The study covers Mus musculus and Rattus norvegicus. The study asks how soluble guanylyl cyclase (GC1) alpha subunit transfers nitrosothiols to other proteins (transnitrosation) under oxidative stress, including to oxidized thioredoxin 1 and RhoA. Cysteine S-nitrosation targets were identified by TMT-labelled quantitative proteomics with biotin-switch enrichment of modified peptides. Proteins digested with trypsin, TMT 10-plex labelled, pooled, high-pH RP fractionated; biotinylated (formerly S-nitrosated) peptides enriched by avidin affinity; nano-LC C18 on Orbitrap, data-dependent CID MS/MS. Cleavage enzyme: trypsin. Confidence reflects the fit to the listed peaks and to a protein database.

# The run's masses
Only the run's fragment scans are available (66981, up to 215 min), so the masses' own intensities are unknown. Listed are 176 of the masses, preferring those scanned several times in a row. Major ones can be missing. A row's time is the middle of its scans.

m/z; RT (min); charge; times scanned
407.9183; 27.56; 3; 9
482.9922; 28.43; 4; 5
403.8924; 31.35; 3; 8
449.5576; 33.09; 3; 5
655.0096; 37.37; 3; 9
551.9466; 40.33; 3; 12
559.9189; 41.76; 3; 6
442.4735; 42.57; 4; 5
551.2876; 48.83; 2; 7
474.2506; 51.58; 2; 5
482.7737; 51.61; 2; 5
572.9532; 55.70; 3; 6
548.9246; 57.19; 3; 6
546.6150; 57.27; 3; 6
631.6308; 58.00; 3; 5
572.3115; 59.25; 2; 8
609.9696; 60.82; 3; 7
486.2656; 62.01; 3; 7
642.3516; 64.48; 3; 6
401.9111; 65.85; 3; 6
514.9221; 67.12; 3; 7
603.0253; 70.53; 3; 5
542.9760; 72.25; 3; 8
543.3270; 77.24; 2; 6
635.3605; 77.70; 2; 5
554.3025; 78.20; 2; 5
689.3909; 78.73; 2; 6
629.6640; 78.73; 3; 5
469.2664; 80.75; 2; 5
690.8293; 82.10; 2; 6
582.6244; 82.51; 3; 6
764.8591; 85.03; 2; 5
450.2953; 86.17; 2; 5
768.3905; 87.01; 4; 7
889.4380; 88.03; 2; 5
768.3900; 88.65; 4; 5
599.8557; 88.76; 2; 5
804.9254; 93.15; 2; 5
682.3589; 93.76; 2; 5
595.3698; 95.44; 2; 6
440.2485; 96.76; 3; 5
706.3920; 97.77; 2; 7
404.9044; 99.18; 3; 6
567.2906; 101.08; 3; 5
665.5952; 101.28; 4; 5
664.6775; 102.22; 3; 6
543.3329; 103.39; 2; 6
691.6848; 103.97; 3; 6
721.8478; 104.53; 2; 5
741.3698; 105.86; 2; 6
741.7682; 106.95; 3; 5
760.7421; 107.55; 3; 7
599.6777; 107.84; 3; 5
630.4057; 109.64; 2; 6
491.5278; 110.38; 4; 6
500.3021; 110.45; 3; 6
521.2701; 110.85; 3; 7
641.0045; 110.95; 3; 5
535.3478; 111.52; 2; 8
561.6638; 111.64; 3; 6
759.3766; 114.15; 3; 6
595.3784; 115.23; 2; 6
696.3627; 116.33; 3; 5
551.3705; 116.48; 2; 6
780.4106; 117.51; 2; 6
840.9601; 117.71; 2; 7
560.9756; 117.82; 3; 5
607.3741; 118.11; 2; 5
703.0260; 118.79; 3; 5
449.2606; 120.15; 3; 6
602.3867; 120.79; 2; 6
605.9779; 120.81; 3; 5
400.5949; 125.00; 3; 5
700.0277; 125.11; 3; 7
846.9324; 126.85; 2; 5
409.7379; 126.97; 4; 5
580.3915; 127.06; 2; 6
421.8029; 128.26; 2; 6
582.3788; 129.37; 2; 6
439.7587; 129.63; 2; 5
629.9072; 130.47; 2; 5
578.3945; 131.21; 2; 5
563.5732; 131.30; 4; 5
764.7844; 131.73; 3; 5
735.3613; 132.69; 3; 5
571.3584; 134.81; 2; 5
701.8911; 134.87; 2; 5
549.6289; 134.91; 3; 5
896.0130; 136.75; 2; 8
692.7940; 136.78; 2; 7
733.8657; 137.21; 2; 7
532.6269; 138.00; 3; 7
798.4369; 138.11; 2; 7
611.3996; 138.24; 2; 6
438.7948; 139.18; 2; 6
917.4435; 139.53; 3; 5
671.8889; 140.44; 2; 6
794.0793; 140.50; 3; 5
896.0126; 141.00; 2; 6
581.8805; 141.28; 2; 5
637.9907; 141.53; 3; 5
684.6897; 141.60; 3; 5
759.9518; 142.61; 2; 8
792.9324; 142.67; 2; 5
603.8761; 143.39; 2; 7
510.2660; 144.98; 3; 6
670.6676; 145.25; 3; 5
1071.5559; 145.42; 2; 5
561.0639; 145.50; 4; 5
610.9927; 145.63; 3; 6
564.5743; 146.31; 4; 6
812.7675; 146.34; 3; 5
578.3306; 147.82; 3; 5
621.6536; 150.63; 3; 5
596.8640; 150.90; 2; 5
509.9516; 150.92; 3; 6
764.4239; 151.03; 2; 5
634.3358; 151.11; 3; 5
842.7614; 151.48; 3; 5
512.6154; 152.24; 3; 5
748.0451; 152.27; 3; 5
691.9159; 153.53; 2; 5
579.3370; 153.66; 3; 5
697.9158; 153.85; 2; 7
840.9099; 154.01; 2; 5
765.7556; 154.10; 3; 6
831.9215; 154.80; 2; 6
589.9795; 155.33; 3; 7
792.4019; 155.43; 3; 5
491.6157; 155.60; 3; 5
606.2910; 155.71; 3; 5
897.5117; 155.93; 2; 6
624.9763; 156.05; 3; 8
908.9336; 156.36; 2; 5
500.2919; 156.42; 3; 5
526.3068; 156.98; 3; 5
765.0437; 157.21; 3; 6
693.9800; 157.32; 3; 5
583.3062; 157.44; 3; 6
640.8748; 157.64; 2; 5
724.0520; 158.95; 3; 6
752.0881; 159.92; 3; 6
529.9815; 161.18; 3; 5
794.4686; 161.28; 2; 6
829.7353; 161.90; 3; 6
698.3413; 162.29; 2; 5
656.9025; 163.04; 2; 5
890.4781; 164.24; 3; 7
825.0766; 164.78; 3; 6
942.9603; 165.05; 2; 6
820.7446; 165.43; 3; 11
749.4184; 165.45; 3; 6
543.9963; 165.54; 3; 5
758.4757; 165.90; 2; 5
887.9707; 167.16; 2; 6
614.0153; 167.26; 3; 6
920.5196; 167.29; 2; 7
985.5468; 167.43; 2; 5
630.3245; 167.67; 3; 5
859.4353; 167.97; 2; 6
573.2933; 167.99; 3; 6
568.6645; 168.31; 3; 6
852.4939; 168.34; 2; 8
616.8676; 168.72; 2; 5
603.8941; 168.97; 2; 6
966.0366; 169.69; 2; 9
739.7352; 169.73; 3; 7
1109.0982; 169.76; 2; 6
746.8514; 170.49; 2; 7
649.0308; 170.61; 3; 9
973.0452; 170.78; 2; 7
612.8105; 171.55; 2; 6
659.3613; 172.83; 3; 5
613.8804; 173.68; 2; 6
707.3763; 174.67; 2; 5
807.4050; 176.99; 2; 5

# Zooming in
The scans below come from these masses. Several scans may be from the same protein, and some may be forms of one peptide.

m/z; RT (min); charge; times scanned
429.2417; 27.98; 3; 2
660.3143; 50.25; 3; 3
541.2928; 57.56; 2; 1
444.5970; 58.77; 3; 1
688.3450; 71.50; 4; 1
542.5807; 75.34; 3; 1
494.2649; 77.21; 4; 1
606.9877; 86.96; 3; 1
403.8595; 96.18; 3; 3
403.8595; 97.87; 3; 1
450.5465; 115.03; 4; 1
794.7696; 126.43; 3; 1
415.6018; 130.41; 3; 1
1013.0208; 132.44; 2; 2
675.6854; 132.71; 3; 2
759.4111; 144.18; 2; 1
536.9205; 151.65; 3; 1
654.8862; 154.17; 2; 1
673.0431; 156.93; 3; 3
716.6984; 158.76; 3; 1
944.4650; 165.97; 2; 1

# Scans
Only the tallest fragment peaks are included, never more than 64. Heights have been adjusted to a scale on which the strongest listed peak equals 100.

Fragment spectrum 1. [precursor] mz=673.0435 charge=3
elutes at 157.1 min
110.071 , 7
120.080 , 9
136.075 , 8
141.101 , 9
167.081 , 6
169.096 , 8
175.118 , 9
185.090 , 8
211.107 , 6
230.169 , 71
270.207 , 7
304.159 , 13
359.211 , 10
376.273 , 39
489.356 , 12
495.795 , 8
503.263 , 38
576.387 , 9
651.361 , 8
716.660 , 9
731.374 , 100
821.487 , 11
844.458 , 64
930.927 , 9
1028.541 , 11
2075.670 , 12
Fragment assignments: 376.273 (y1 +K(tmt)), 489.356 (y2 +L), 576.387 (y3 +S), 821.487 (y6 +SGT), 503.263 (b3 +(tmt)-TGD), 731.374 (b5 +LD), 844.458 (b6 +L), 1028.541 (b8 +PS), 141.101 (internal-PA-CO), 167.081 (internal-PS-H2O), 169.096 (internal-PA), 185.090 (internal-PS), 230.169 (intact tag)
Assignment: (tmt)-TGDLDLPSPASGTSLK(tmt) 0.99

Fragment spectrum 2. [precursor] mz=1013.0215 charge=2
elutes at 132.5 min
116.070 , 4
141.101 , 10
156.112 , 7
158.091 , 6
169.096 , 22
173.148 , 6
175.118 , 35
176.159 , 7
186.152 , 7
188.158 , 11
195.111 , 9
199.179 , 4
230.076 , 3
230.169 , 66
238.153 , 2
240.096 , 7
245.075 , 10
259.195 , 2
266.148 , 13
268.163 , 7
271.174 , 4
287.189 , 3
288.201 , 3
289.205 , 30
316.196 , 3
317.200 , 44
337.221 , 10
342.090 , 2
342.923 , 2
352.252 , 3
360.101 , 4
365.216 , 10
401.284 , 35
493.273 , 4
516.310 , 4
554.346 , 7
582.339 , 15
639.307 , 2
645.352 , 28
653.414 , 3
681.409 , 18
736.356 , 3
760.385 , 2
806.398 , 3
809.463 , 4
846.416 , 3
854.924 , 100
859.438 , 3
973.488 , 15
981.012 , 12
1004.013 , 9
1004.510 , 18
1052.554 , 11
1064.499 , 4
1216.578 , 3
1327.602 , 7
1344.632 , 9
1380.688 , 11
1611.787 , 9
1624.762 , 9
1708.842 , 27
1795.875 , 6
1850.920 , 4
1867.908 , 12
Fragment assignments: 175.118 (y1 +R), 288.201 (y2 +I), 401.284 (y3 +L), 516.310 (y4 +D), 645.352 (y5 +E), 760.385 (y6 +D), 859.438 (y7 +V), 973.488 (y8 +N), 1216.578 (y10 +QD), 1344.632 (y11 +Q), 1611.787 (y14 +PAV), 806.398 (y14++), 1708.842 (y15 +P), 854.924 (y15++), 317.200 (b1 +(tmt)-S), 582.339 (b4 +PPA), 681.409 (b5 +V), 809.463 (b6 +Q), 1052.554 (b8 +QD), 1380.688 (b11 +NVD), 1624.762 (b13 +ED), 1850.920 (b15 +LI), 158.091 (y1-NH3), 271.174 (y2-NH3), 1327.602 (y11-NH3), 846.416 (y15-NH3++), 289.205 (a1), 554.346 (a4), 653.414 (a5), 1004.013 (p-H2O++), 1004.510 (p-NH3++), 141.101 (internal-PA-CO), 169.096 (internal-PA), 195.111 (internal-PP), 230.076 (internal-DN), 245.075 (internal-DE), 266.148 (internal-PPA), 268.163 (internal-PAV), 342.090 (internal-DED-H2O), 360.101 (internal-DED), 365.216 (internal-PPAV), 493.273 (internal-PPAVQ), 639.307 (internal-PAVQQD), 230.169 (intact tag)
Assignment: (tmt)-SPPAVQQDNVDEDLIR 0.99

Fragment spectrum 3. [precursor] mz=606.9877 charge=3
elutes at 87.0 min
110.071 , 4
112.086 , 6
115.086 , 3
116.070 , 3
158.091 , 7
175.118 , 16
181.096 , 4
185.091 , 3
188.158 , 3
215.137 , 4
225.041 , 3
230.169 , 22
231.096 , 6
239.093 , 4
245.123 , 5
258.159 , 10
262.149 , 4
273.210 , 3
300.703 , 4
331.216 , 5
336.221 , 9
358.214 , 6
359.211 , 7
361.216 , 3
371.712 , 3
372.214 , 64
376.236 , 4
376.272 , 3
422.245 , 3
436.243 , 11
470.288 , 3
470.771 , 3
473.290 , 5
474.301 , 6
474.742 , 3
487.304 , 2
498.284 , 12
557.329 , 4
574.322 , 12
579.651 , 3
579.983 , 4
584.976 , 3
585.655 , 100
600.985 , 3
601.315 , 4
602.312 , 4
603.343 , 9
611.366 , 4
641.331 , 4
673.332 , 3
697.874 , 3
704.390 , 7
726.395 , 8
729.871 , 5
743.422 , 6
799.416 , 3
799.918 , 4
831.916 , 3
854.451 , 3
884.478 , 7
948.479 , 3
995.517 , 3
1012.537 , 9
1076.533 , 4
Fragment assignments: 175.118 (y1 +R), 262.149 (y2 +S), 361.216 (y3 +V), 474.301 (y4 +I), 603.343 (y5 +E), 704.390 (y6 +T), 948.479 (y8 +PM(ox)), 474.742 (y8++), 1076.533 (y9 +Q), 359.211 (b1 +(tmt)-E), 258.159 (b2++ +R), 743.422 (b4 +LD), 372.214 (b4++), 436.243 (b5++ +Q), 673.332 (b9++), 729.871 (b10++ +I), 158.091 (y1-NH3), 245.123 (y2-NH3), 884.478 (y8-CH4SO), 1012.537 (y9-CH4SO), 498.284 (b2-NH3), 611.366 (b3-NH3), 726.395 (b4-NH3), 854.451 (b5-NH3), 331.216 (a1), 585.655 (p-CH4SO+++), 600.985 (p-H2O+++), 601.315 (p-NH3+++), 231.096 (internal-TE), 112.086 (imm. R-NH3), 230.169 (intact tag)
Assignment: (tmt)-ERLDQPM(ox)TEIVSR 0.99

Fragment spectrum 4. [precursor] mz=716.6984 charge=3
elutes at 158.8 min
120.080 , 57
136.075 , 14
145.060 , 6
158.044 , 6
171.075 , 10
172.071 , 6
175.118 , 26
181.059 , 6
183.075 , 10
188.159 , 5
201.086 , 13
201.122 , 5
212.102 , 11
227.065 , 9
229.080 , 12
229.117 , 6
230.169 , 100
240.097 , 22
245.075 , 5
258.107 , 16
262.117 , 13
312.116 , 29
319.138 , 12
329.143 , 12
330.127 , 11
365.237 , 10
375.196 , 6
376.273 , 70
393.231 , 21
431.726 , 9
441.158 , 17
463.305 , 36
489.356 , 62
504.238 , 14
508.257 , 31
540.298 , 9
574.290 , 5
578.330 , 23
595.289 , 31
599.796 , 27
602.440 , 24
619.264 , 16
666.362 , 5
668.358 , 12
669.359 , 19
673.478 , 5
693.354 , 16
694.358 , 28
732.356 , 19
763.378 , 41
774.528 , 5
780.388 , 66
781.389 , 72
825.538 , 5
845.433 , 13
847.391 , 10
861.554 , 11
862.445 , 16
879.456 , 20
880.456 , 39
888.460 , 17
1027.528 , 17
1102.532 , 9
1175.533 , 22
Fragment assignments: 376.273 (y1 +K(tmt)), 463.305 (y2 +S), 578.330 (y3 +D), 693.354 (y4 +D), 780.388 (y5 +S), 879.456 (y6 +V), 393.231 (b1 +(tmt)-Y), 508.257 (b2 +D), 595.289 (b3 +S), 694.358 (b4 +V), 781.389 (b5 +S), 880.456 (b6 +V), 1027.528 (b7 +F), 763.378 (b5-H2O), 862.445 (b6-H2O), 365.237 (a1), 666.362 (a4), 172.071 (internal-NG), 262.117 (internal-FN), 319.138 (internal-FNG), 120.080 (imm. F), 136.075 (imm. Y), 230.169 (intact tag)
Assignment: (tmt)-YDSVSVFNGAVSDDSK(tmt) 0.99

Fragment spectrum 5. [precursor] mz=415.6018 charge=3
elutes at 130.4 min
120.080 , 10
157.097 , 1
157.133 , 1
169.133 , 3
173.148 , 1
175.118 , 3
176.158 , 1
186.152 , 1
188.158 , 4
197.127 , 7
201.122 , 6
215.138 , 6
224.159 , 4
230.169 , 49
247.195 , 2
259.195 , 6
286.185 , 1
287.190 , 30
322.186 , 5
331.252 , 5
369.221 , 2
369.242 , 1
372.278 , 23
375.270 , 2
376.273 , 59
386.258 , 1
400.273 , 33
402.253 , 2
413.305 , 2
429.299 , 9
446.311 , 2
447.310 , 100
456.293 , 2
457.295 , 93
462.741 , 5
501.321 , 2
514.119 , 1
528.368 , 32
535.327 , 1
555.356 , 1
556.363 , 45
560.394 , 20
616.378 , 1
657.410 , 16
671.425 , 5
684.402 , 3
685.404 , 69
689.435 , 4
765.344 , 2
Fragment assignments: 376.273 (y1 +K(tmt)), 447.310 (y2 +A), 224.159 (y2++), 560.394 (y3 +I), 689.435 (y4 +E), 287.190 (b1 +(tmt)-G), 400.273 (b2 +L), 457.295 (b3 +G), 556.363 (b4 +V), 685.404 (b5 +E), 671.425 (y4-H2O), 259.195 (a1), 372.278 (a2), 429.299 (a3), 528.368 (a4), 657.410 (a5), 157.097 (internal-GV), 230.169 (intact tag)
Assignment: (tmt)-GLGVEIAK(tmt) 0.99

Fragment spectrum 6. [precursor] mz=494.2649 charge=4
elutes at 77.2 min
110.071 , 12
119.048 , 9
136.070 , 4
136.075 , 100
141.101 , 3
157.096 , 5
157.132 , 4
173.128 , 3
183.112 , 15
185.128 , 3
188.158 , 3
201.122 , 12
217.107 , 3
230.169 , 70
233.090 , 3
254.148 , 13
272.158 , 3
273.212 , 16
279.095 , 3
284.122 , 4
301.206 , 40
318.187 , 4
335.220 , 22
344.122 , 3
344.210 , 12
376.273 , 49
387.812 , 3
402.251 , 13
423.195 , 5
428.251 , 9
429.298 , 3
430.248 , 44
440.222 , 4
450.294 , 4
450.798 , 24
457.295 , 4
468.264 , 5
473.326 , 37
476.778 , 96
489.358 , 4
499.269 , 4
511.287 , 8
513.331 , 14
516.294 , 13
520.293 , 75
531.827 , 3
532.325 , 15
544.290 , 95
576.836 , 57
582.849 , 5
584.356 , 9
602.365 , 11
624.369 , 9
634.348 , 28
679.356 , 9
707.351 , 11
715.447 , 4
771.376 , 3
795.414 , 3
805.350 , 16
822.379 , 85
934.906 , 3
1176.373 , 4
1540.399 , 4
Fragment assignments: 376.273 (y1 +K(tmt)), 513.331 (y2 +H), 335.220 (y3++ +R), 428.251 (y5++ +AD), 476.778 (y6++ +P), 318.187 (y6+++), 520.293 (y7++ +S), 576.836 (y8++ +I), 634.348 (y9++ +D), 301.206 (b1 +(tmt)-A), 430.248 (b2 +E), 544.290 (b3 +N), 707.351 (b4 +Y), 822.379 (b5 +D), 468.264 (y6-NH3++), 511.287 (y7-H2O++), 805.350 (b5-NH3), 273.212 (a1), 402.251 (a2), 516.294 (a3), 679.356 (a4), 173.128 (internal-IS-CO), 183.112 (internal-IS-H2O), 201.122 (internal-IS), 279.095 (internal-YD), 284.122 (internal-PAD), 440.222 (internal-PADR), 110.071 (imm. H), 136.075 (imm. Y), 230.169 (intact tag)
Assignment: (tmt)-AENYDISPADRHK(tmt) 0.99

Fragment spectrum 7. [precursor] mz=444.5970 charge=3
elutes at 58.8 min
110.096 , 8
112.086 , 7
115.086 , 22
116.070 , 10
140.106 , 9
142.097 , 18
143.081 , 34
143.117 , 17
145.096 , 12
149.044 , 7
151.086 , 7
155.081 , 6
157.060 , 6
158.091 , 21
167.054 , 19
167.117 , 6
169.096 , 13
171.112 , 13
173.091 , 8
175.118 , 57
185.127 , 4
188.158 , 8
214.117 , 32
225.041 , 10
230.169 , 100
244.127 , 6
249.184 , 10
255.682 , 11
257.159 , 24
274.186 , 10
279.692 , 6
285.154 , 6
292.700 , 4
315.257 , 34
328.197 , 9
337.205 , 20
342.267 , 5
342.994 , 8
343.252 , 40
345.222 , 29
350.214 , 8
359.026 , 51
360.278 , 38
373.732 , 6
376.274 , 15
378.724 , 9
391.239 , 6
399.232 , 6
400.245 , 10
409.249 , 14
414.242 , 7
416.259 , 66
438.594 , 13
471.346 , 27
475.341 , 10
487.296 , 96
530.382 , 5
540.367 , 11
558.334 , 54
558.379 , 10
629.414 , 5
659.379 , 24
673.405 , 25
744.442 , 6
Fragment assignments: 175.118 (y1 +R), 274.186 (y2 +V), 345.222 (y3 +A), 416.259 (y4 +A), 487.296 (y5 +A), 558.334 (y6 +A), 659.379 (y7 +T), 471.346 (b2 +LK(tmt)), 558.379 (b3 +S), 279.692 (b3++), 673.405 (b4 +D), 337.205 (b4++), 158.091 (y1-NH3), 257.159 (y2-NH3), 328.197 (y3-NH3), 399.232 (y4-NH3), 540.367 (b3-H2O), 378.724 (b5-H2O++), 414.242 (b6-H2O++), 530.382 (a3), 438.594 (p-H2O+++), 115.086 (internal-AA-CO), 143.081 (internal-AA), 143.117 (internal-AV-CO), 145.096 (internal-TA-CO), 155.081 (internal-TA-H2O), 171.112 (internal-AV), 173.091 (internal-TA), 214.117 (internal-AAA), 244.127 (internal-TAA), 285.154 (internal-AAAA), 112.086 (imm. R-NH3), 230.169 (intact tag)
Assignment: LK(tmt)SDTAAAAVR 0.99

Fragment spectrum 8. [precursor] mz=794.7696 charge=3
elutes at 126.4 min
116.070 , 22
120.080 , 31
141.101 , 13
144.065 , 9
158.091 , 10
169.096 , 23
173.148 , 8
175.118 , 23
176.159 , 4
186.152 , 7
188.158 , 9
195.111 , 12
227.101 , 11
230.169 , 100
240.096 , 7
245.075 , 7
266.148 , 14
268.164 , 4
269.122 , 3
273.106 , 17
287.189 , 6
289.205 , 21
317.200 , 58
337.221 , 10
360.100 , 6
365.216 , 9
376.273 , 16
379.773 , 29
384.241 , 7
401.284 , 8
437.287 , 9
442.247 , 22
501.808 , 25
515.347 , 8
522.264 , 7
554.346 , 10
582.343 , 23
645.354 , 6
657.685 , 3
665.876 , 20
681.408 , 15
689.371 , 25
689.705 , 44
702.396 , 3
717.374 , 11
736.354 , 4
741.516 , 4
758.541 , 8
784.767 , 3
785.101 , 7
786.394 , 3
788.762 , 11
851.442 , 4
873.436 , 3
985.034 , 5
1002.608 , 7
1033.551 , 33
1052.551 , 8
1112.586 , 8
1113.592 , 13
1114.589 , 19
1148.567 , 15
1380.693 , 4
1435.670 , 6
Against scan 2, the neutral mass is about 357.26 Da heavier. The peaks in common include scan 2's b1, b4, b5, b8 and b11. Shifted by that mass, divided by the ion's charge: that scan's y3 to 758.541 (y4 here), y5 to 1002.608 (y6 here), y14++ to 985.034 (y15++ here), y15++ to 1033.551 (y16++ here).
Fragment assignments: 376.273 (y1 +K(tmt)), 758.541 (y4 +LIR), 379.773 (y4++), 437.287 (y5++ +D), 1002.608 (y6 +E), 501.808 (y6++), 665.876 (y9++ +NVD), 851.442 (y12++ +QQD), 985.034 (y15++ +PAV), 1033.551 (y16++ +P), 689.371 (y16+++), 317.200 (b1 +(tmt)-S), 582.343 (b4 +PPA), 681.408 (b5 +V), 1052.551 (b8 +QQD), 1380.693 (b11 +NVD), 515.347 (y2-NH3), 741.516 (y4-NH3), 289.205 (a1), 554.346 (a4), 788.762 (p-H2O+++), 266.148 (internal-PPA), 268.164 (internal-PAV), 360.100 (internal-DED), 365.216 (internal-PPAV), 230.169 (intact tag), 689.705 (y16+++ isotope)
Assignment: (tmt)-SPPAVQQDNVDEDLIRK(tmt) 0.99

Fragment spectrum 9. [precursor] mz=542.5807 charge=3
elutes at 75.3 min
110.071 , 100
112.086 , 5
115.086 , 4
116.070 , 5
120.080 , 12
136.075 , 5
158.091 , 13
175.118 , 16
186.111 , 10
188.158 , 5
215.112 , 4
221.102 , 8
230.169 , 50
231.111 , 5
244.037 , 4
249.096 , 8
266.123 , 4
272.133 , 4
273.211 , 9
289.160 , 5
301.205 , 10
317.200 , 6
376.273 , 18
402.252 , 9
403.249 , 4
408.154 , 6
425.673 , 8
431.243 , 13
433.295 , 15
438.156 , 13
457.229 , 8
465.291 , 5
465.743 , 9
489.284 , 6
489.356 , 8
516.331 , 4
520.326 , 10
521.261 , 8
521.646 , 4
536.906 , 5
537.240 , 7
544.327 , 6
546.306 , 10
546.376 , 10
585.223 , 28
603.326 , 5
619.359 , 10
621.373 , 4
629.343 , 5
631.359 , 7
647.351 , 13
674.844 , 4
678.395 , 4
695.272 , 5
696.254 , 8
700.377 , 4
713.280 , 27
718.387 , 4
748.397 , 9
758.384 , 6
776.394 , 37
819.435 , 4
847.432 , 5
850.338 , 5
Fragment assignments: 175.118 (y1 +R), 289.160 (y3 +GG), 438.156 (y4 +C(mmts)), 585.223 (y5 +F), 713.280 (y6 +Q), 850.338 (y7 +H), 425.673 (y7++), 301.205 (b1 +(tmt)-A), 402.252 (b2 +T), 489.284 (b3 +S), 546.306 (b4 +G), 647.351 (b5 +T), 776.394 (b6 +E), 457.229 (b7++ +H), 521.261 (b8++ +Q), 158.091 (y1-NH3), 215.112 (y2-NH3), 272.133 (y3-NH3), 696.254 (y6-NH3), 629.343 (b5-H2O), 758.384 (b6-H2O), 273.211 (a1), 619.359 (a5), 748.397 (a6), 536.906 (p-NH3+++), 266.123 (internal-HQ), 110.071 (imm. H), 112.086 (imm. R-NH3), 120.080 (imm. F), 230.169 (intact tag), 537.240 (p-NH3+++ isotope)
Assignment: (tmt)-ATSGTEHQFC(mmts)GGR 0.99

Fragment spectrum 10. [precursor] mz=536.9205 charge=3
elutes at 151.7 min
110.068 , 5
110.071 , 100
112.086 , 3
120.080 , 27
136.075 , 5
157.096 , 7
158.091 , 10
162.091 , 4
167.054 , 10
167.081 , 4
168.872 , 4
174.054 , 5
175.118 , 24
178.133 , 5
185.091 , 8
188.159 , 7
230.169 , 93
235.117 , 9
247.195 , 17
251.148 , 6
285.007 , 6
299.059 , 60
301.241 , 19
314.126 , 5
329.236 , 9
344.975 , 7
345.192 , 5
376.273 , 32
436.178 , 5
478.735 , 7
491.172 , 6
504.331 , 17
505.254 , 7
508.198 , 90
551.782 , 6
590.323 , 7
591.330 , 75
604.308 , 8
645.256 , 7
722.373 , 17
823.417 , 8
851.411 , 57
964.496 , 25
Fragment assignments: 175.118 (y1 +R), 508.198 (y4 +PSC(mmts)), 645.256 (y5 +H), 329.236 (b1 +(tmt)-V), 591.330 (b3 +FD), 722.373 (b4 +M), 851.411 (b5 +E), 964.496 (b6 +L), 158.091 (y1-NH3), 491.172 (y4-NH3), 314.126 (y5-H2O++), 301.241 (a1), 823.417 (a5), 157.096 (internal-PS-CO), 167.081 (internal-PS-H2O), 185.091 (internal-PS), 235.117 (internal-HP), 251.148 (internal-LH), 110.071 (imm. H), 112.086 (imm. R-NH3), 120.080 (imm. F), 230.169 (intact tag)
Assignment: (tmt)-VFDMELHPSC(mmts)R 0.99

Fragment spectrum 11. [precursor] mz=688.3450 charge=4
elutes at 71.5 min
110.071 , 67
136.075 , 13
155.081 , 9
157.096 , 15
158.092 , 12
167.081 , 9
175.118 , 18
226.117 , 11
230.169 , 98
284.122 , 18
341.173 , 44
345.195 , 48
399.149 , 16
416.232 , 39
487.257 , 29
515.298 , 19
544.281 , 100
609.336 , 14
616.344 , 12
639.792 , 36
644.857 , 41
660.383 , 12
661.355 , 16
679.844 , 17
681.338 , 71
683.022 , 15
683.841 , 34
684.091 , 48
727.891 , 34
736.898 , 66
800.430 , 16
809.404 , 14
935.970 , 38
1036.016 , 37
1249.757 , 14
Fragment assignments: 175.118 (y1 +R), 487.257 (y4 +PQS), 544.281 (y5 +G), 681.338 (y6 +H), 341.173 (y6++), 809.404 (y7 +Q), 639.792 (y12++), 345.195 (b1 +(tmt)-D), 416.232 (b2 +A), 515.298 (b3 +V), 609.336 (b7++), 644.857 (b8++ +A), 736.898 (b10++ +PS), 935.970 (b14++), 158.092 (y1-NH3), 727.891 (b10-H2O++), 683.841 (p-H2O++++), 684.091 (p-NH3++++), 155.081 (internal-PG), 226.117 (internal-PQ), 284.122 (internal-PGE), 399.149 (internal-PGED), 616.344 (internal-EK(tmt)E), 110.071 (imm. H), 230.169 (intact tag)
Assignment: (tmt)-DAVEK(tmt)ESAPSPGEDAQHGPQSR 0.99

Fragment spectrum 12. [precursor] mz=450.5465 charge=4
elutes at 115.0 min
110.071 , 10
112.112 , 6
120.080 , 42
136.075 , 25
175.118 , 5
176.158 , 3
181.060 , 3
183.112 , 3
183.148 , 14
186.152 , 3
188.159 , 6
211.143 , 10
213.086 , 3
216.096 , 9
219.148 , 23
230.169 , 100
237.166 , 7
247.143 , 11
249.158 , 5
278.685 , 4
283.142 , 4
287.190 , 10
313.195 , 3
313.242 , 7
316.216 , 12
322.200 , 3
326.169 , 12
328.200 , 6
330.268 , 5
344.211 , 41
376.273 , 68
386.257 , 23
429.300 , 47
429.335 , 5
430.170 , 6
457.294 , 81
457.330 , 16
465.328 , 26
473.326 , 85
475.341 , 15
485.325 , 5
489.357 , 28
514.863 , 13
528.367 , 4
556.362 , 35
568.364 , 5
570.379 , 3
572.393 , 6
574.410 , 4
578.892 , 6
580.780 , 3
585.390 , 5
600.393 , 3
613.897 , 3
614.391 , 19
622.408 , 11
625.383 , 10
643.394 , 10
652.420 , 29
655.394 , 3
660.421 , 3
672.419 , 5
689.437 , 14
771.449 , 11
Fragment assignments: 376.273 (y1 +K(tmt)), 473.326 (y2 +P), 237.166 (y2++), 572.393 (y3 +V), 465.328 (y4++ +K(tmt)), 514.863 (y5++ +V), 578.892 (y6++ +Q), 622.408 (y7++ +S), 287.190 (b1 +(tmt)-G), 344.211 (b2 +G), 457.294 (b3 +I), 556.362 (b4 +V), 643.394 (b5 +S), 771.449 (b6 +Q), 614.391 (b8++ +VK(tmt)), 570.379 (y6-NH3++), 613.897 (y7-NH3++), 625.383 (b5-H2O), 316.216 (a2), 429.300 (a3), 528.367 (a4), 600.393 (p+++), 216.096 (internal-SQ), 429.335 (internal-VK(tmt)-CO), 457.330 (internal-VK(tmt)), 585.390 (internal-QVK(tmt)), 672.419 (internal-SQVK(tmt)), 230.169 (intact tag)
Assignment: (tmt)-GGIVSQVK(tmt)VPK(tmt) 0.99

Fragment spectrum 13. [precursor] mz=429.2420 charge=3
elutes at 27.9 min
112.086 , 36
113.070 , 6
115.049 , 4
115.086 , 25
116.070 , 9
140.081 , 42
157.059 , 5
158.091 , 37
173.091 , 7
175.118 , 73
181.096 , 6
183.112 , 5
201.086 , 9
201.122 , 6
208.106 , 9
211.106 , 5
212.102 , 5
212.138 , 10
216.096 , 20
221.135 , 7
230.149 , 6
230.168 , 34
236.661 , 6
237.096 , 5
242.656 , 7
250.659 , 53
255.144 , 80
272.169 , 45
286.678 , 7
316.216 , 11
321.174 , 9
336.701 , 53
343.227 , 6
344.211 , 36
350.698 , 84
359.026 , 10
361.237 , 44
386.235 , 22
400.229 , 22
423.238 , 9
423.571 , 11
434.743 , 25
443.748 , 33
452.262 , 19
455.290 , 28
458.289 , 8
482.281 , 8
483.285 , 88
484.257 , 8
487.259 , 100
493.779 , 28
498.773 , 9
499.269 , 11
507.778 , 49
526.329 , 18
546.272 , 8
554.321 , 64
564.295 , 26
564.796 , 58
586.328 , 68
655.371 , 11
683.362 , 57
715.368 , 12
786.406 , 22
Fragment assignments: 175.118 (y1 +R), 272.169 (y2 +P), 400.229 (y3 +Q), 487.259 (y4 +S), 586.328 (y5 +V), 715.368 (y6 +E), 786.406 (y7 +A), 344.211 (b1 +(tmt)-N), 250.659 (b2++ +R), 350.698 (b4++ +AE), 443.748 (b6++ +VS), 507.778 (b7++ +Q), 158.091 (y1-NH3), 255.144 (y2-NH3), 483.285 (b2-NH3), 554.321 (b3-NH3), 683.362 (b4-NH3), 434.743 (b6-H2O++), 498.773 (b7-H2O++), 499.269 (b7-NH3++), 316.216 (a1), 423.238 (p-H2O+++), 423.571 (p-NH3+++), 173.091 (internal-AE-CO), 201.086 (internal-AE), 216.096 (internal-SQ), 112.086 (imm. R-NH3), 230.168 (intact tag)
Assignment: (tmt)-NRAEVSQPR 0.99

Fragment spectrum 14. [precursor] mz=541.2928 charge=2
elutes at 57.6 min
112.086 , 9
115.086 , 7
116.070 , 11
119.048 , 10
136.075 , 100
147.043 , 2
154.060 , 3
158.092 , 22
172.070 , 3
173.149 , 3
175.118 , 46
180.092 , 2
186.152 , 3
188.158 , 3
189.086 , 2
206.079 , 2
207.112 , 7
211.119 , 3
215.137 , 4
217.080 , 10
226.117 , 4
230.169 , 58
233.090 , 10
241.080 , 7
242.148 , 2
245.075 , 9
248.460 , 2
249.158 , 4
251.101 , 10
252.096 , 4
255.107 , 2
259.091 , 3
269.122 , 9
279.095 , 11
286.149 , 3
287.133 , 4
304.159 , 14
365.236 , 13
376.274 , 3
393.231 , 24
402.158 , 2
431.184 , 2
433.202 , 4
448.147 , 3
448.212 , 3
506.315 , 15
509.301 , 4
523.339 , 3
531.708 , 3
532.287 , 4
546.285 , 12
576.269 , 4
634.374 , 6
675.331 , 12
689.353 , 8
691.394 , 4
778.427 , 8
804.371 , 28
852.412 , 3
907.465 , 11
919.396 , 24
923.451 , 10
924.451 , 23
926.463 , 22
Fragment assignments: 175.118 (y1 +R), 304.159 (y2 +E), 448.212 (y4 +GS), 576.269 (y5 +Q), 689.353 (y6 +I), 393.231 (b1 +(tmt)-Y), 506.315 (b2 +I), 634.374 (b3 +Q), 691.394 (b4 +G), 778.427 (b5 +S), 907.465 (b6 +E), 158.092 (y1-NH3), 286.149 (y2-H2O), 287.133 (y2-NH3), 431.184 (y4-NH3), 365.236 (a1), 532.287 (p-H2O++), 189.086 (internal-SE-CO), 217.080 (internal-SE), 242.148 (internal-IQ), 402.158 (internal-QGSE), 112.086 (imm. R-NH3), 136.075 (imm. Y), 230.169 (intact tag)
Assignment: (tmt)-YIQGSER 0.99

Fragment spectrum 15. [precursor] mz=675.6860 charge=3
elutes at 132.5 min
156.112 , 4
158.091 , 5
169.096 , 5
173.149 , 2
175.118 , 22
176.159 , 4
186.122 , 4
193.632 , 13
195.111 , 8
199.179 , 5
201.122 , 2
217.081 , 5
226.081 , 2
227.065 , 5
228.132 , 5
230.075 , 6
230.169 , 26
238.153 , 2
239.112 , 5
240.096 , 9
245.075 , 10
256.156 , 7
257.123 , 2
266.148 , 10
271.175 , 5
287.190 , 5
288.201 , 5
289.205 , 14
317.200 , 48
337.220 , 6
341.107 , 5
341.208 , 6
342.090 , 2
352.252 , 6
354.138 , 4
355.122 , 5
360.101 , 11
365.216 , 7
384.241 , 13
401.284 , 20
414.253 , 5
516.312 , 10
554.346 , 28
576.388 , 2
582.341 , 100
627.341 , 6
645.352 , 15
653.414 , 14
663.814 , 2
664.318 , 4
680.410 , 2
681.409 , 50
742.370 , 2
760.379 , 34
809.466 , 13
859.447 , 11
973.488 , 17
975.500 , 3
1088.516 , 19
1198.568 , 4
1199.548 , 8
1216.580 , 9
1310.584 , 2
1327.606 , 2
The same neutral mass as scan 2, in a different charge state and at about the same time. Recurring here: that scan's y2, y3, y4, y5, y6, y7, y8 and y10.
Fragment assignments: 175.118 (y1 +R), 288.201 (y2 +I), 401.284 (y3 +L), 516.312 (y4 +D), 645.352 (y5 +E), 760.379 (y6 +D), 859.447 (y7 +V), 973.488 (y8 +N), 1088.516 (y9 +D), 1216.580 (y10 +Q), 317.200 (b1 +(tmt)-S), 414.253 (b2 +P), 582.341 (b4 +PA), 681.409 (b5 +V), 809.466 (b6 +Q), 158.091 (y1-NH3), 271.175 (y2-NH3), 627.341 (y5-H2O), 742.370 (y6-H2O), 1198.568 (y10-H2O), 1199.548 (y10-NH3), 1327.606 (y11-NH3), 663.814 (y11-H2O++), 289.205 (a1), 554.346 (a4), 653.414 (a5), 169.096 (internal-PA), 195.111 (internal-PP), 217.081 (internal-DE-CO), 227.065 (internal-DE-H2O), 228.132 (internal-VQ), 230.075 (internal-DN), 245.075 (internal-DE), 257.123 (internal-QQ), 266.148 (internal-PPA), 342.090 (internal-DED-H2O), 360.101 (internal-DED), 365.216 (internal-PPAV), 230.169 (intact tag), 664.318 (y11-H2O++ isotope)
Assignment: (tmt)-SPPAVQQDNVDEDLIR 0.99

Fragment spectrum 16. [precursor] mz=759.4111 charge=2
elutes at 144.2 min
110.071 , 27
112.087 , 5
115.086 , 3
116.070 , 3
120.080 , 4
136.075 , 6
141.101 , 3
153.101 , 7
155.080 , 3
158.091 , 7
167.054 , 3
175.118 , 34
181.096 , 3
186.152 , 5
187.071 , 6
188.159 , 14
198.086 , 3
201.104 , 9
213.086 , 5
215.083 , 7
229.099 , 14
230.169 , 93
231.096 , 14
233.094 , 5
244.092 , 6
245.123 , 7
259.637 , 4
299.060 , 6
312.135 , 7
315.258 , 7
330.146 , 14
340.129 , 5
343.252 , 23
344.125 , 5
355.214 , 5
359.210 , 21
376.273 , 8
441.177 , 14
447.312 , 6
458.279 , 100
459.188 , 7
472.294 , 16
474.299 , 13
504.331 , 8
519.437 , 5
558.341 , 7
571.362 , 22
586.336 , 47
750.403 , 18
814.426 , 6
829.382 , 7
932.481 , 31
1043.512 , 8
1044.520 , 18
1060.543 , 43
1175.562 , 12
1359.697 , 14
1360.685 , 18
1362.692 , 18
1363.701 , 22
Fragment assignments: 175.118 (y1 +R), 474.299 (y4 +IVS), 932.481 (y8), 1060.543 (y9 +Q), 1175.562 (y10 +D), 343.252 (b1 +(tmt)-L), 458.279 (b2 +D), 586.336 (b3 +Q), 814.426 (b5 +PM), 1044.520 (b7 +TE), 158.091 (y1-NH3), 245.123 (y2-NH3), 1043.512 (y9-NH3), 315.258 (a1), 558.341 (a3), 750.403 (p-H2O++), 201.104 (internal-PM-CO), 213.086 (internal-TE-H2O), 215.083 (internal-MT-H2O), 229.099 (internal-PM), 231.096 (internal-TE), 233.094 (internal-MT), 244.092 (internal-DQ), 312.135 (internal-PMT-H2O), 330.146 (internal-PMT), 459.188 (internal-PMTE), 112.087 (imm. R-NH3), 230.169 (intact tag)
Assignment: (tmt)-LDQPMTEIVSR 0.99

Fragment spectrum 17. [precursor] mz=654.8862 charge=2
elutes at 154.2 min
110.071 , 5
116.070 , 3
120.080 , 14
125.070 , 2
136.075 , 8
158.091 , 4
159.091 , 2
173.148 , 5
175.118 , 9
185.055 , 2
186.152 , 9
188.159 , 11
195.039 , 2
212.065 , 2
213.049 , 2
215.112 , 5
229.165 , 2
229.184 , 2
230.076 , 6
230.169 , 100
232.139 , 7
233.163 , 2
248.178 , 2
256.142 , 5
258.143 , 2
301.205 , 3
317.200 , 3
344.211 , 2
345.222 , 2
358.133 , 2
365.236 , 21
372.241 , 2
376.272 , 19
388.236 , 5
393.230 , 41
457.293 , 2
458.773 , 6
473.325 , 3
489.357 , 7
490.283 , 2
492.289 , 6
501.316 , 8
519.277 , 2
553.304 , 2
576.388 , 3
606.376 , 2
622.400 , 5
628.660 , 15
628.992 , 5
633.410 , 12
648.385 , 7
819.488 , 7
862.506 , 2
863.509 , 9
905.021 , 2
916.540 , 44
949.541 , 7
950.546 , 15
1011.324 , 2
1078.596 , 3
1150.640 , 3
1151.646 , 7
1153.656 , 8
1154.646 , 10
Fragment assignments: 376.272 (y1 +K(tmt)), 489.357 (y2 +L), 576.388 (y3 +S), 633.410 (y4 +G), 819.488 (y5 +W), 916.540 (y6 +P), 458.773 (y6++), 393.230 (b1 +(tmt)-Y), 490.283 (b2 +P), 365.236 (a1), 258.143 (internal-GSL), 136.075 (imm. Y), 159.091 (imm. W), 230.169 (intact tag)
Assignment: (tmt)-YPWGSLK(tmt) 0.99

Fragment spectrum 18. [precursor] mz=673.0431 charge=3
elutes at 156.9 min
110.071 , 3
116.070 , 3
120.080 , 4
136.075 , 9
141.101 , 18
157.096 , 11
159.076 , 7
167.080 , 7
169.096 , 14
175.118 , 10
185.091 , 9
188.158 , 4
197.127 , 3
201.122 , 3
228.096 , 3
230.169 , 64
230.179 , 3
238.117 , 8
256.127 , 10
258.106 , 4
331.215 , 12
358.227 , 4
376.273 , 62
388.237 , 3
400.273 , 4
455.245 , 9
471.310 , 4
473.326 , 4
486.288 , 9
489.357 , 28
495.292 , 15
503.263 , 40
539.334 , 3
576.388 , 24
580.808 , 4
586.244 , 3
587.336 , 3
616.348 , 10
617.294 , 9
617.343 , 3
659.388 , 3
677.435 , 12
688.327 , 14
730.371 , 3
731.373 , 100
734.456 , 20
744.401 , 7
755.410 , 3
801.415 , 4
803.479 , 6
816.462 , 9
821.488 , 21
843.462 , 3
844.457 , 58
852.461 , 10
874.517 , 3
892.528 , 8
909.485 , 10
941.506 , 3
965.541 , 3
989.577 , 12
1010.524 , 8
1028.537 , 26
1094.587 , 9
The same precursor as scan 1 and at about the same time. The peaks in common include that scan's b3, b5, b6, b8, y1, y2, y3 and y6.
Fragment assignments: 376.273 (y1 +K(tmt)), 489.357 (y2 +L), 576.388 (y3 +S), 677.435 (y4 +T), 734.456 (y5 +G), 821.488 (y6 +S), 892.528 (y7 +A), 989.577 (y8 +P), 495.292 (y8++), 587.336 (y10++ +PS), 331.215 (b1 +(tmt)-T), 388.237 (b2 +G), 503.263 (b3 +D), 616.348 (b4 +L), 731.373 (b5 +D), 844.457 (b6 +L), 941.506 (b7 +P), 1028.537 (b8 +S), 803.479 (y6-H2O), 874.517 (y7-H2O), 486.288 (y8-H2O++), 1010.524 (b8-H2O), 816.462 (a6), 141.101 (internal-PA-CO), 157.096 (internal-PS-CO), 159.076 (internal-AS), 167.080 (internal-PS-H2O), 169.096 (internal-PA), 185.091 (internal-PS), 201.122 (internal-SL), 238.117 (internal-SPA-H2O), 256.127 (internal-SPA), 230.169 (intact tag)
Assignment: (tmt)-TGDLDLPSPASGTSLK(tmt) 0.99

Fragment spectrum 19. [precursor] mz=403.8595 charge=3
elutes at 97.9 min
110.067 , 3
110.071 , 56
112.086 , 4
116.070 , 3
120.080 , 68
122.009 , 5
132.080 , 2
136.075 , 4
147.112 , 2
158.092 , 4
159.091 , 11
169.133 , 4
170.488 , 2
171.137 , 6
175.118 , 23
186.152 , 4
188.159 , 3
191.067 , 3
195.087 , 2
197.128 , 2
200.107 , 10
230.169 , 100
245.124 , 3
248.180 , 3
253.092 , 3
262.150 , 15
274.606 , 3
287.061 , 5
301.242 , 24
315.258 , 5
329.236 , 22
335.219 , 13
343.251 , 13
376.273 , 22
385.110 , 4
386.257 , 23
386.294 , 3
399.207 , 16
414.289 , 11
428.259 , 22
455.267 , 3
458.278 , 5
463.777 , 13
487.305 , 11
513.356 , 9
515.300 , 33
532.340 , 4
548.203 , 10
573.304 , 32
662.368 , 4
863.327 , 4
Fragment assignments: 175.118 (y1 +R), 262.150 (y2 +S), 399.207 (y3 +H), 200.107 (y3++), 548.203 (y4 +C(mmts)), 274.606 (y4++), 329.236 (b1 +(tmt)-V), 386.257 (b2 +G), 515.300 (b3 +E), 662.368 (b4 +F), 158.092 (y1-NH3), 245.124 (y2-NH3), 863.327 (y7-H2O), 301.242 (a1), 487.305 (a3), 287.061 (internal-C(mmts)H), 110.071 (imm. H), 112.086 (imm. R-NH3), 120.080 (imm. F), 230.169 (intact tag)
Assignment: (tmt)-VGEFC(mmts)HSR 0.99

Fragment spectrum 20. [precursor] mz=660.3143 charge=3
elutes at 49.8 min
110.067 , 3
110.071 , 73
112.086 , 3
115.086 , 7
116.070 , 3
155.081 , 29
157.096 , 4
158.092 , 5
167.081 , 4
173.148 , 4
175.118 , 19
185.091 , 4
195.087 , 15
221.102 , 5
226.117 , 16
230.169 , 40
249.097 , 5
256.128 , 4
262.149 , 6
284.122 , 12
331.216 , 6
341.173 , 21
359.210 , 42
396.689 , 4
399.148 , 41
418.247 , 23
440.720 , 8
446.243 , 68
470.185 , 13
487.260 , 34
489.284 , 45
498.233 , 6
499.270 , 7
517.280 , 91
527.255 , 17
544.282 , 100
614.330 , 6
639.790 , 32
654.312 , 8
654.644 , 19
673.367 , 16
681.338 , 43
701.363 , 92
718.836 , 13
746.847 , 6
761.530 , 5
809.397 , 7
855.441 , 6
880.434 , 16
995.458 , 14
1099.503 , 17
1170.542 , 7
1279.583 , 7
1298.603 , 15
Relative to scan 11, the neutral mass is about 771.43 Da lighter. Shared peaks include that scan's y1, y4, y5, y6, y6++, y7 and y12++.
Fragment assignments: 175.118 (y1 +R), 262.149 (y2 +S), 487.260 (y4 +PQ), 544.282 (y5 +G), 681.338 (y6 +H), 341.173 (y6++), 809.397 (y7 +Q), 880.434 (y8 +A), 440.720 (y8++), 995.458 (y9 +D), 498.233 (y9++), 639.790 (y12++ +PGE), 359.210 (b1 +(tmt)-E), 446.243 (b2 +S), 517.280 (b3 +A), 614.330 (b4 +P), 701.363 (b5 +S), 855.441 (b7 +PG), 1099.503 (b9 +ED), 1170.542 (b10 +A), 1298.603 (b11 +Q), 746.847 (b13++ +HG), 158.092 (y1-NH3), 527.255 (y5-NH3), 396.689 (y7-NH3++), 499.270 (b3-H2O), 331.216 (a1), 418.247 (a2), 489.284 (a3), 673.367 (a5), 654.312 (p-H2O+++), 654.644 (p-NH3+++), 155.081 (internal-PG), 157.096 (internal-PS-CO), 167.081 (internal-PS-H2O), 185.091 (internal-PS), 195.087 (internal-HG), 226.117 (internal-PQ), 256.128 (internal-SAP), 284.122 (internal-PGE), 399.148 (internal-PGED), 470.185 (internal-PGEDA), 110.071 (imm. H), 112.086 (imm. R-NH3), 230.169 (intact tag)
Assignment: (tmt)-ESAPSPGEDAQHGPQSR 0.99

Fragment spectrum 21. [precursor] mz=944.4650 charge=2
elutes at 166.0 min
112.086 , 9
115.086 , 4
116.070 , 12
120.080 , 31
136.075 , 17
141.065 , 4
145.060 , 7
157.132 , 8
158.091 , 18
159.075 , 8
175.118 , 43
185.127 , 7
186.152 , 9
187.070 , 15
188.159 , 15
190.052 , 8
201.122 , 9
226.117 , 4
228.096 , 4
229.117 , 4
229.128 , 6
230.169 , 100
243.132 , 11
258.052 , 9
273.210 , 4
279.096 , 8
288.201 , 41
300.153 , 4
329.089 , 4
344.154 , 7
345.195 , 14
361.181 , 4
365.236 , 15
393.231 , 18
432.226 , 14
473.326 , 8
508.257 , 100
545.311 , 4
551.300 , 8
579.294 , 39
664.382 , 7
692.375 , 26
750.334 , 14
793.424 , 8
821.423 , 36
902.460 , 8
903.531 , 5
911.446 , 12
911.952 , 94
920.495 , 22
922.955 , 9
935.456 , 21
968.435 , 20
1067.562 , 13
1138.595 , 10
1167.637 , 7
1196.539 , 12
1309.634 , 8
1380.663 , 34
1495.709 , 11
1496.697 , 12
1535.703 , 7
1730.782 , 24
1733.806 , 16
Fragment assignments: 175.118 (y1 +R), 361.181 (y3 +GQ(deam)), 750.334 (y8), 968.435 (y10 +FA), 1196.539 (y12 +EV), 1309.634 (y13 +L), 1380.663 (y14 +A), 1495.709 (y15 +D), 393.231 (b1 +(tmt)-Y), 508.257 (b2 +D), 579.294 (b3 +A), 692.375 (b4 +L), 821.423 (b5 +E), 920.495 (b6 +V), 1067.562 (b7 +F), 1138.595 (b8 +A), 158.091 (y1-NH3), 344.154 (y3-NH3), 902.460 (b6-H2O), 365.236 (a1), 551.300 (a3), 664.382 (a4), 793.424 (a5), 935.456 (p-H2O++), 141.065 (internal-GT-H2O), 145.060 (internal-GS), 157.132 (internal-AL-CO), 159.075 (internal-GT), 185.127 (internal-AL), 187.070 (internal-DA), 201.122 (internal-EV-CO), 229.117 (internal-EV), 243.132 (internal-LE), 300.153 (internal-DAL), 112.086 (imm. R-NH3), 120.080 (imm. F), 136.075 (imm. Y), 230.169 (intact tag)
Assignment: (tmt)-YDALEVFAGSGTSGQ(deam)R 0.98

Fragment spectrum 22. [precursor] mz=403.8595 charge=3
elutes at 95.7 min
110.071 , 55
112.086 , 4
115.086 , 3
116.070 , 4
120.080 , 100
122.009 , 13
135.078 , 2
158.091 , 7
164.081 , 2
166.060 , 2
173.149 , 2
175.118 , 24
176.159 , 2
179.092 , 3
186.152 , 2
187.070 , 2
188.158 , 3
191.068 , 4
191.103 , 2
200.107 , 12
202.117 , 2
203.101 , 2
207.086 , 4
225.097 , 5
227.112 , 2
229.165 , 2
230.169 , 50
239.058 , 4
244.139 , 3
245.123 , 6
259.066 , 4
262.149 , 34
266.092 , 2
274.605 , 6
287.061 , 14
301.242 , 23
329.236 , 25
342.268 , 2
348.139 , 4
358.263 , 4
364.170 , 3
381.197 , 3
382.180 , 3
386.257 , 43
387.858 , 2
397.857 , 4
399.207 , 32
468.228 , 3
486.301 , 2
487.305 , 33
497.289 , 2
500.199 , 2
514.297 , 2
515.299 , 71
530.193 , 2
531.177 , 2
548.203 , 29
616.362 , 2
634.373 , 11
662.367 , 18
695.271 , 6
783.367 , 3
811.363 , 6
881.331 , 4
Same precursor as scan 19, but 2 min earlier. The peaks in common include that scan's b3, b4, y1, y2, y3, y3++, y4 and y4++.
Fragment assignments: 175.118 (y1 +R), 262.149 (y2 +S), 399.207 (y3 +H), 200.107 (y3++), 548.203 (y4 +C(mmts)), 274.605 (y4++), 695.271 (y5 +F), 348.139 (y5++), 881.331 (y7 +GE), 329.236 (b1 +(tmt)-V), 386.257 (b2 +G), 515.299 (b3 +E), 662.367 (b4 +F), 811.363 (b5 +C(mmts)), 158.091 (y1-NH3), 244.139 (y2-H2O), 245.123 (y2-NH3), 381.197 (y3-H2O), 382.180 (y3-NH3), 191.103 (y3-H2O++), 530.193 (y4-H2O), 531.177 (y4-NH3), 266.092 (y4-NH3++), 497.289 (b3-H2O), 301.242 (a1), 358.263 (a2), 487.305 (a3), 634.373 (a4), 783.367 (a5), 397.857 (p-H2O+++), 187.070 (internal-GE), 207.086 (internal-HS-H2O), 225.097 (internal-HS), 259.066 (internal-C(mmts)H-CO), 287.061 (internal-C(mmts)H), 110.071 (imm. H), 112.086 (imm. R-NH3), 120.080 (imm. F), 230.169 (intact tag)
Assignment: (tmt)-VGEFC(mmts)HSR 0.99

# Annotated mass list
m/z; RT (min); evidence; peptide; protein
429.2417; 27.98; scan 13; (tmt)-NRAEVSQPR; Uba1
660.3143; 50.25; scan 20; (tmt)-ESAPSPGEDAQHGPQSR; Pcolce
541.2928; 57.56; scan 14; (tmt)-YIQGSER; Npr3
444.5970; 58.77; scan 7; LK(tmt)SDTAAAAVR; Uba1
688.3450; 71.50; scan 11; (tmt)-DAVEK(tmt)ESAPSPGEDAQHGPQSR; Pcolce
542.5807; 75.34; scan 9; (tmt)-ATSGTEHQFC(mmts)GGR; Pcolce
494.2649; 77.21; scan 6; (tmt)-AENYDISPADRHK(tmt); Uba1
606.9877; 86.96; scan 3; (tmt)-ERLDQPM(ox)TEIVSR; Uba1
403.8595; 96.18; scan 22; (tmt)-VGEFC(mmts)HSR; Uba1
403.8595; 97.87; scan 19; (tmt)-VGEFC(mmts)HSR; Uba1
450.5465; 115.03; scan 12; (tmt)-GGIVSQVK(tmt)VPK(tmt); Uba1
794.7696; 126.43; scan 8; (tmt)-SPPAVQQDNVDEDLIRK(tmt); Uba1
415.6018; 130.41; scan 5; (tmt)-GLGVEIAK(tmt); Uba1 (or a close relative)
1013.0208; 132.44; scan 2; (tmt)-SPPAVQQDNVDEDLIR; Uba1
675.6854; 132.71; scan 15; (tmt)-SPPAVQQDNVDEDLIR; Uba1
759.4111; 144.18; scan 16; (tmt)-LDQPMTEIVSR; Uba1
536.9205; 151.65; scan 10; (tmt)-VFDMELHPSC(mmts)R; Pcolce
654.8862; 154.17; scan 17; (tmt)-YPWGSLK(tmt); Npr3
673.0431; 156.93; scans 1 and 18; (tmt)-TGDLDLPSPASGTSLK(tmt); Pcolce
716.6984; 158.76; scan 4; (tmt)-YDSVSVFNGAVSDDSK(tmt); Pcolce
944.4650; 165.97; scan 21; (tmt)-YDALEVFAGSGTSGQ(deam)R; Pcolce

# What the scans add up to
- Scans 1, 4, 9, 10, 11, 18, 20 and 21: 7 peptides of Procollagen C-endopeptidase enhancer 1 (Pcolce, O08628, Rattus norvegicus). These scans cover residues 80-106, 149-161, 214-229, 275-296 and 389-404 of its 468 residues.
- Scans 2, 3, 5, 6, 7, 8, 12, 13, 15, 16, 19 and 22: 10 peptides of Ubiquitin-like modifier-activating enzyme 1 (Uba1, Q5U300, Rattus norvegicus). These scans cover residues 82-89, 126-134, 175-182, 289-299, 369-385, 527-537, 870-882 and 1009-1021 of its 1058 residues. 1 of the peptides could also come from a close relative.
- Scans 14 and 17: 2 peptides of Atrial natriuretic peptide receptor 3 (Npr3, P41740, Rattus norvegicus). These scans cover residues 245-251 and 445-451 of its 535 residues.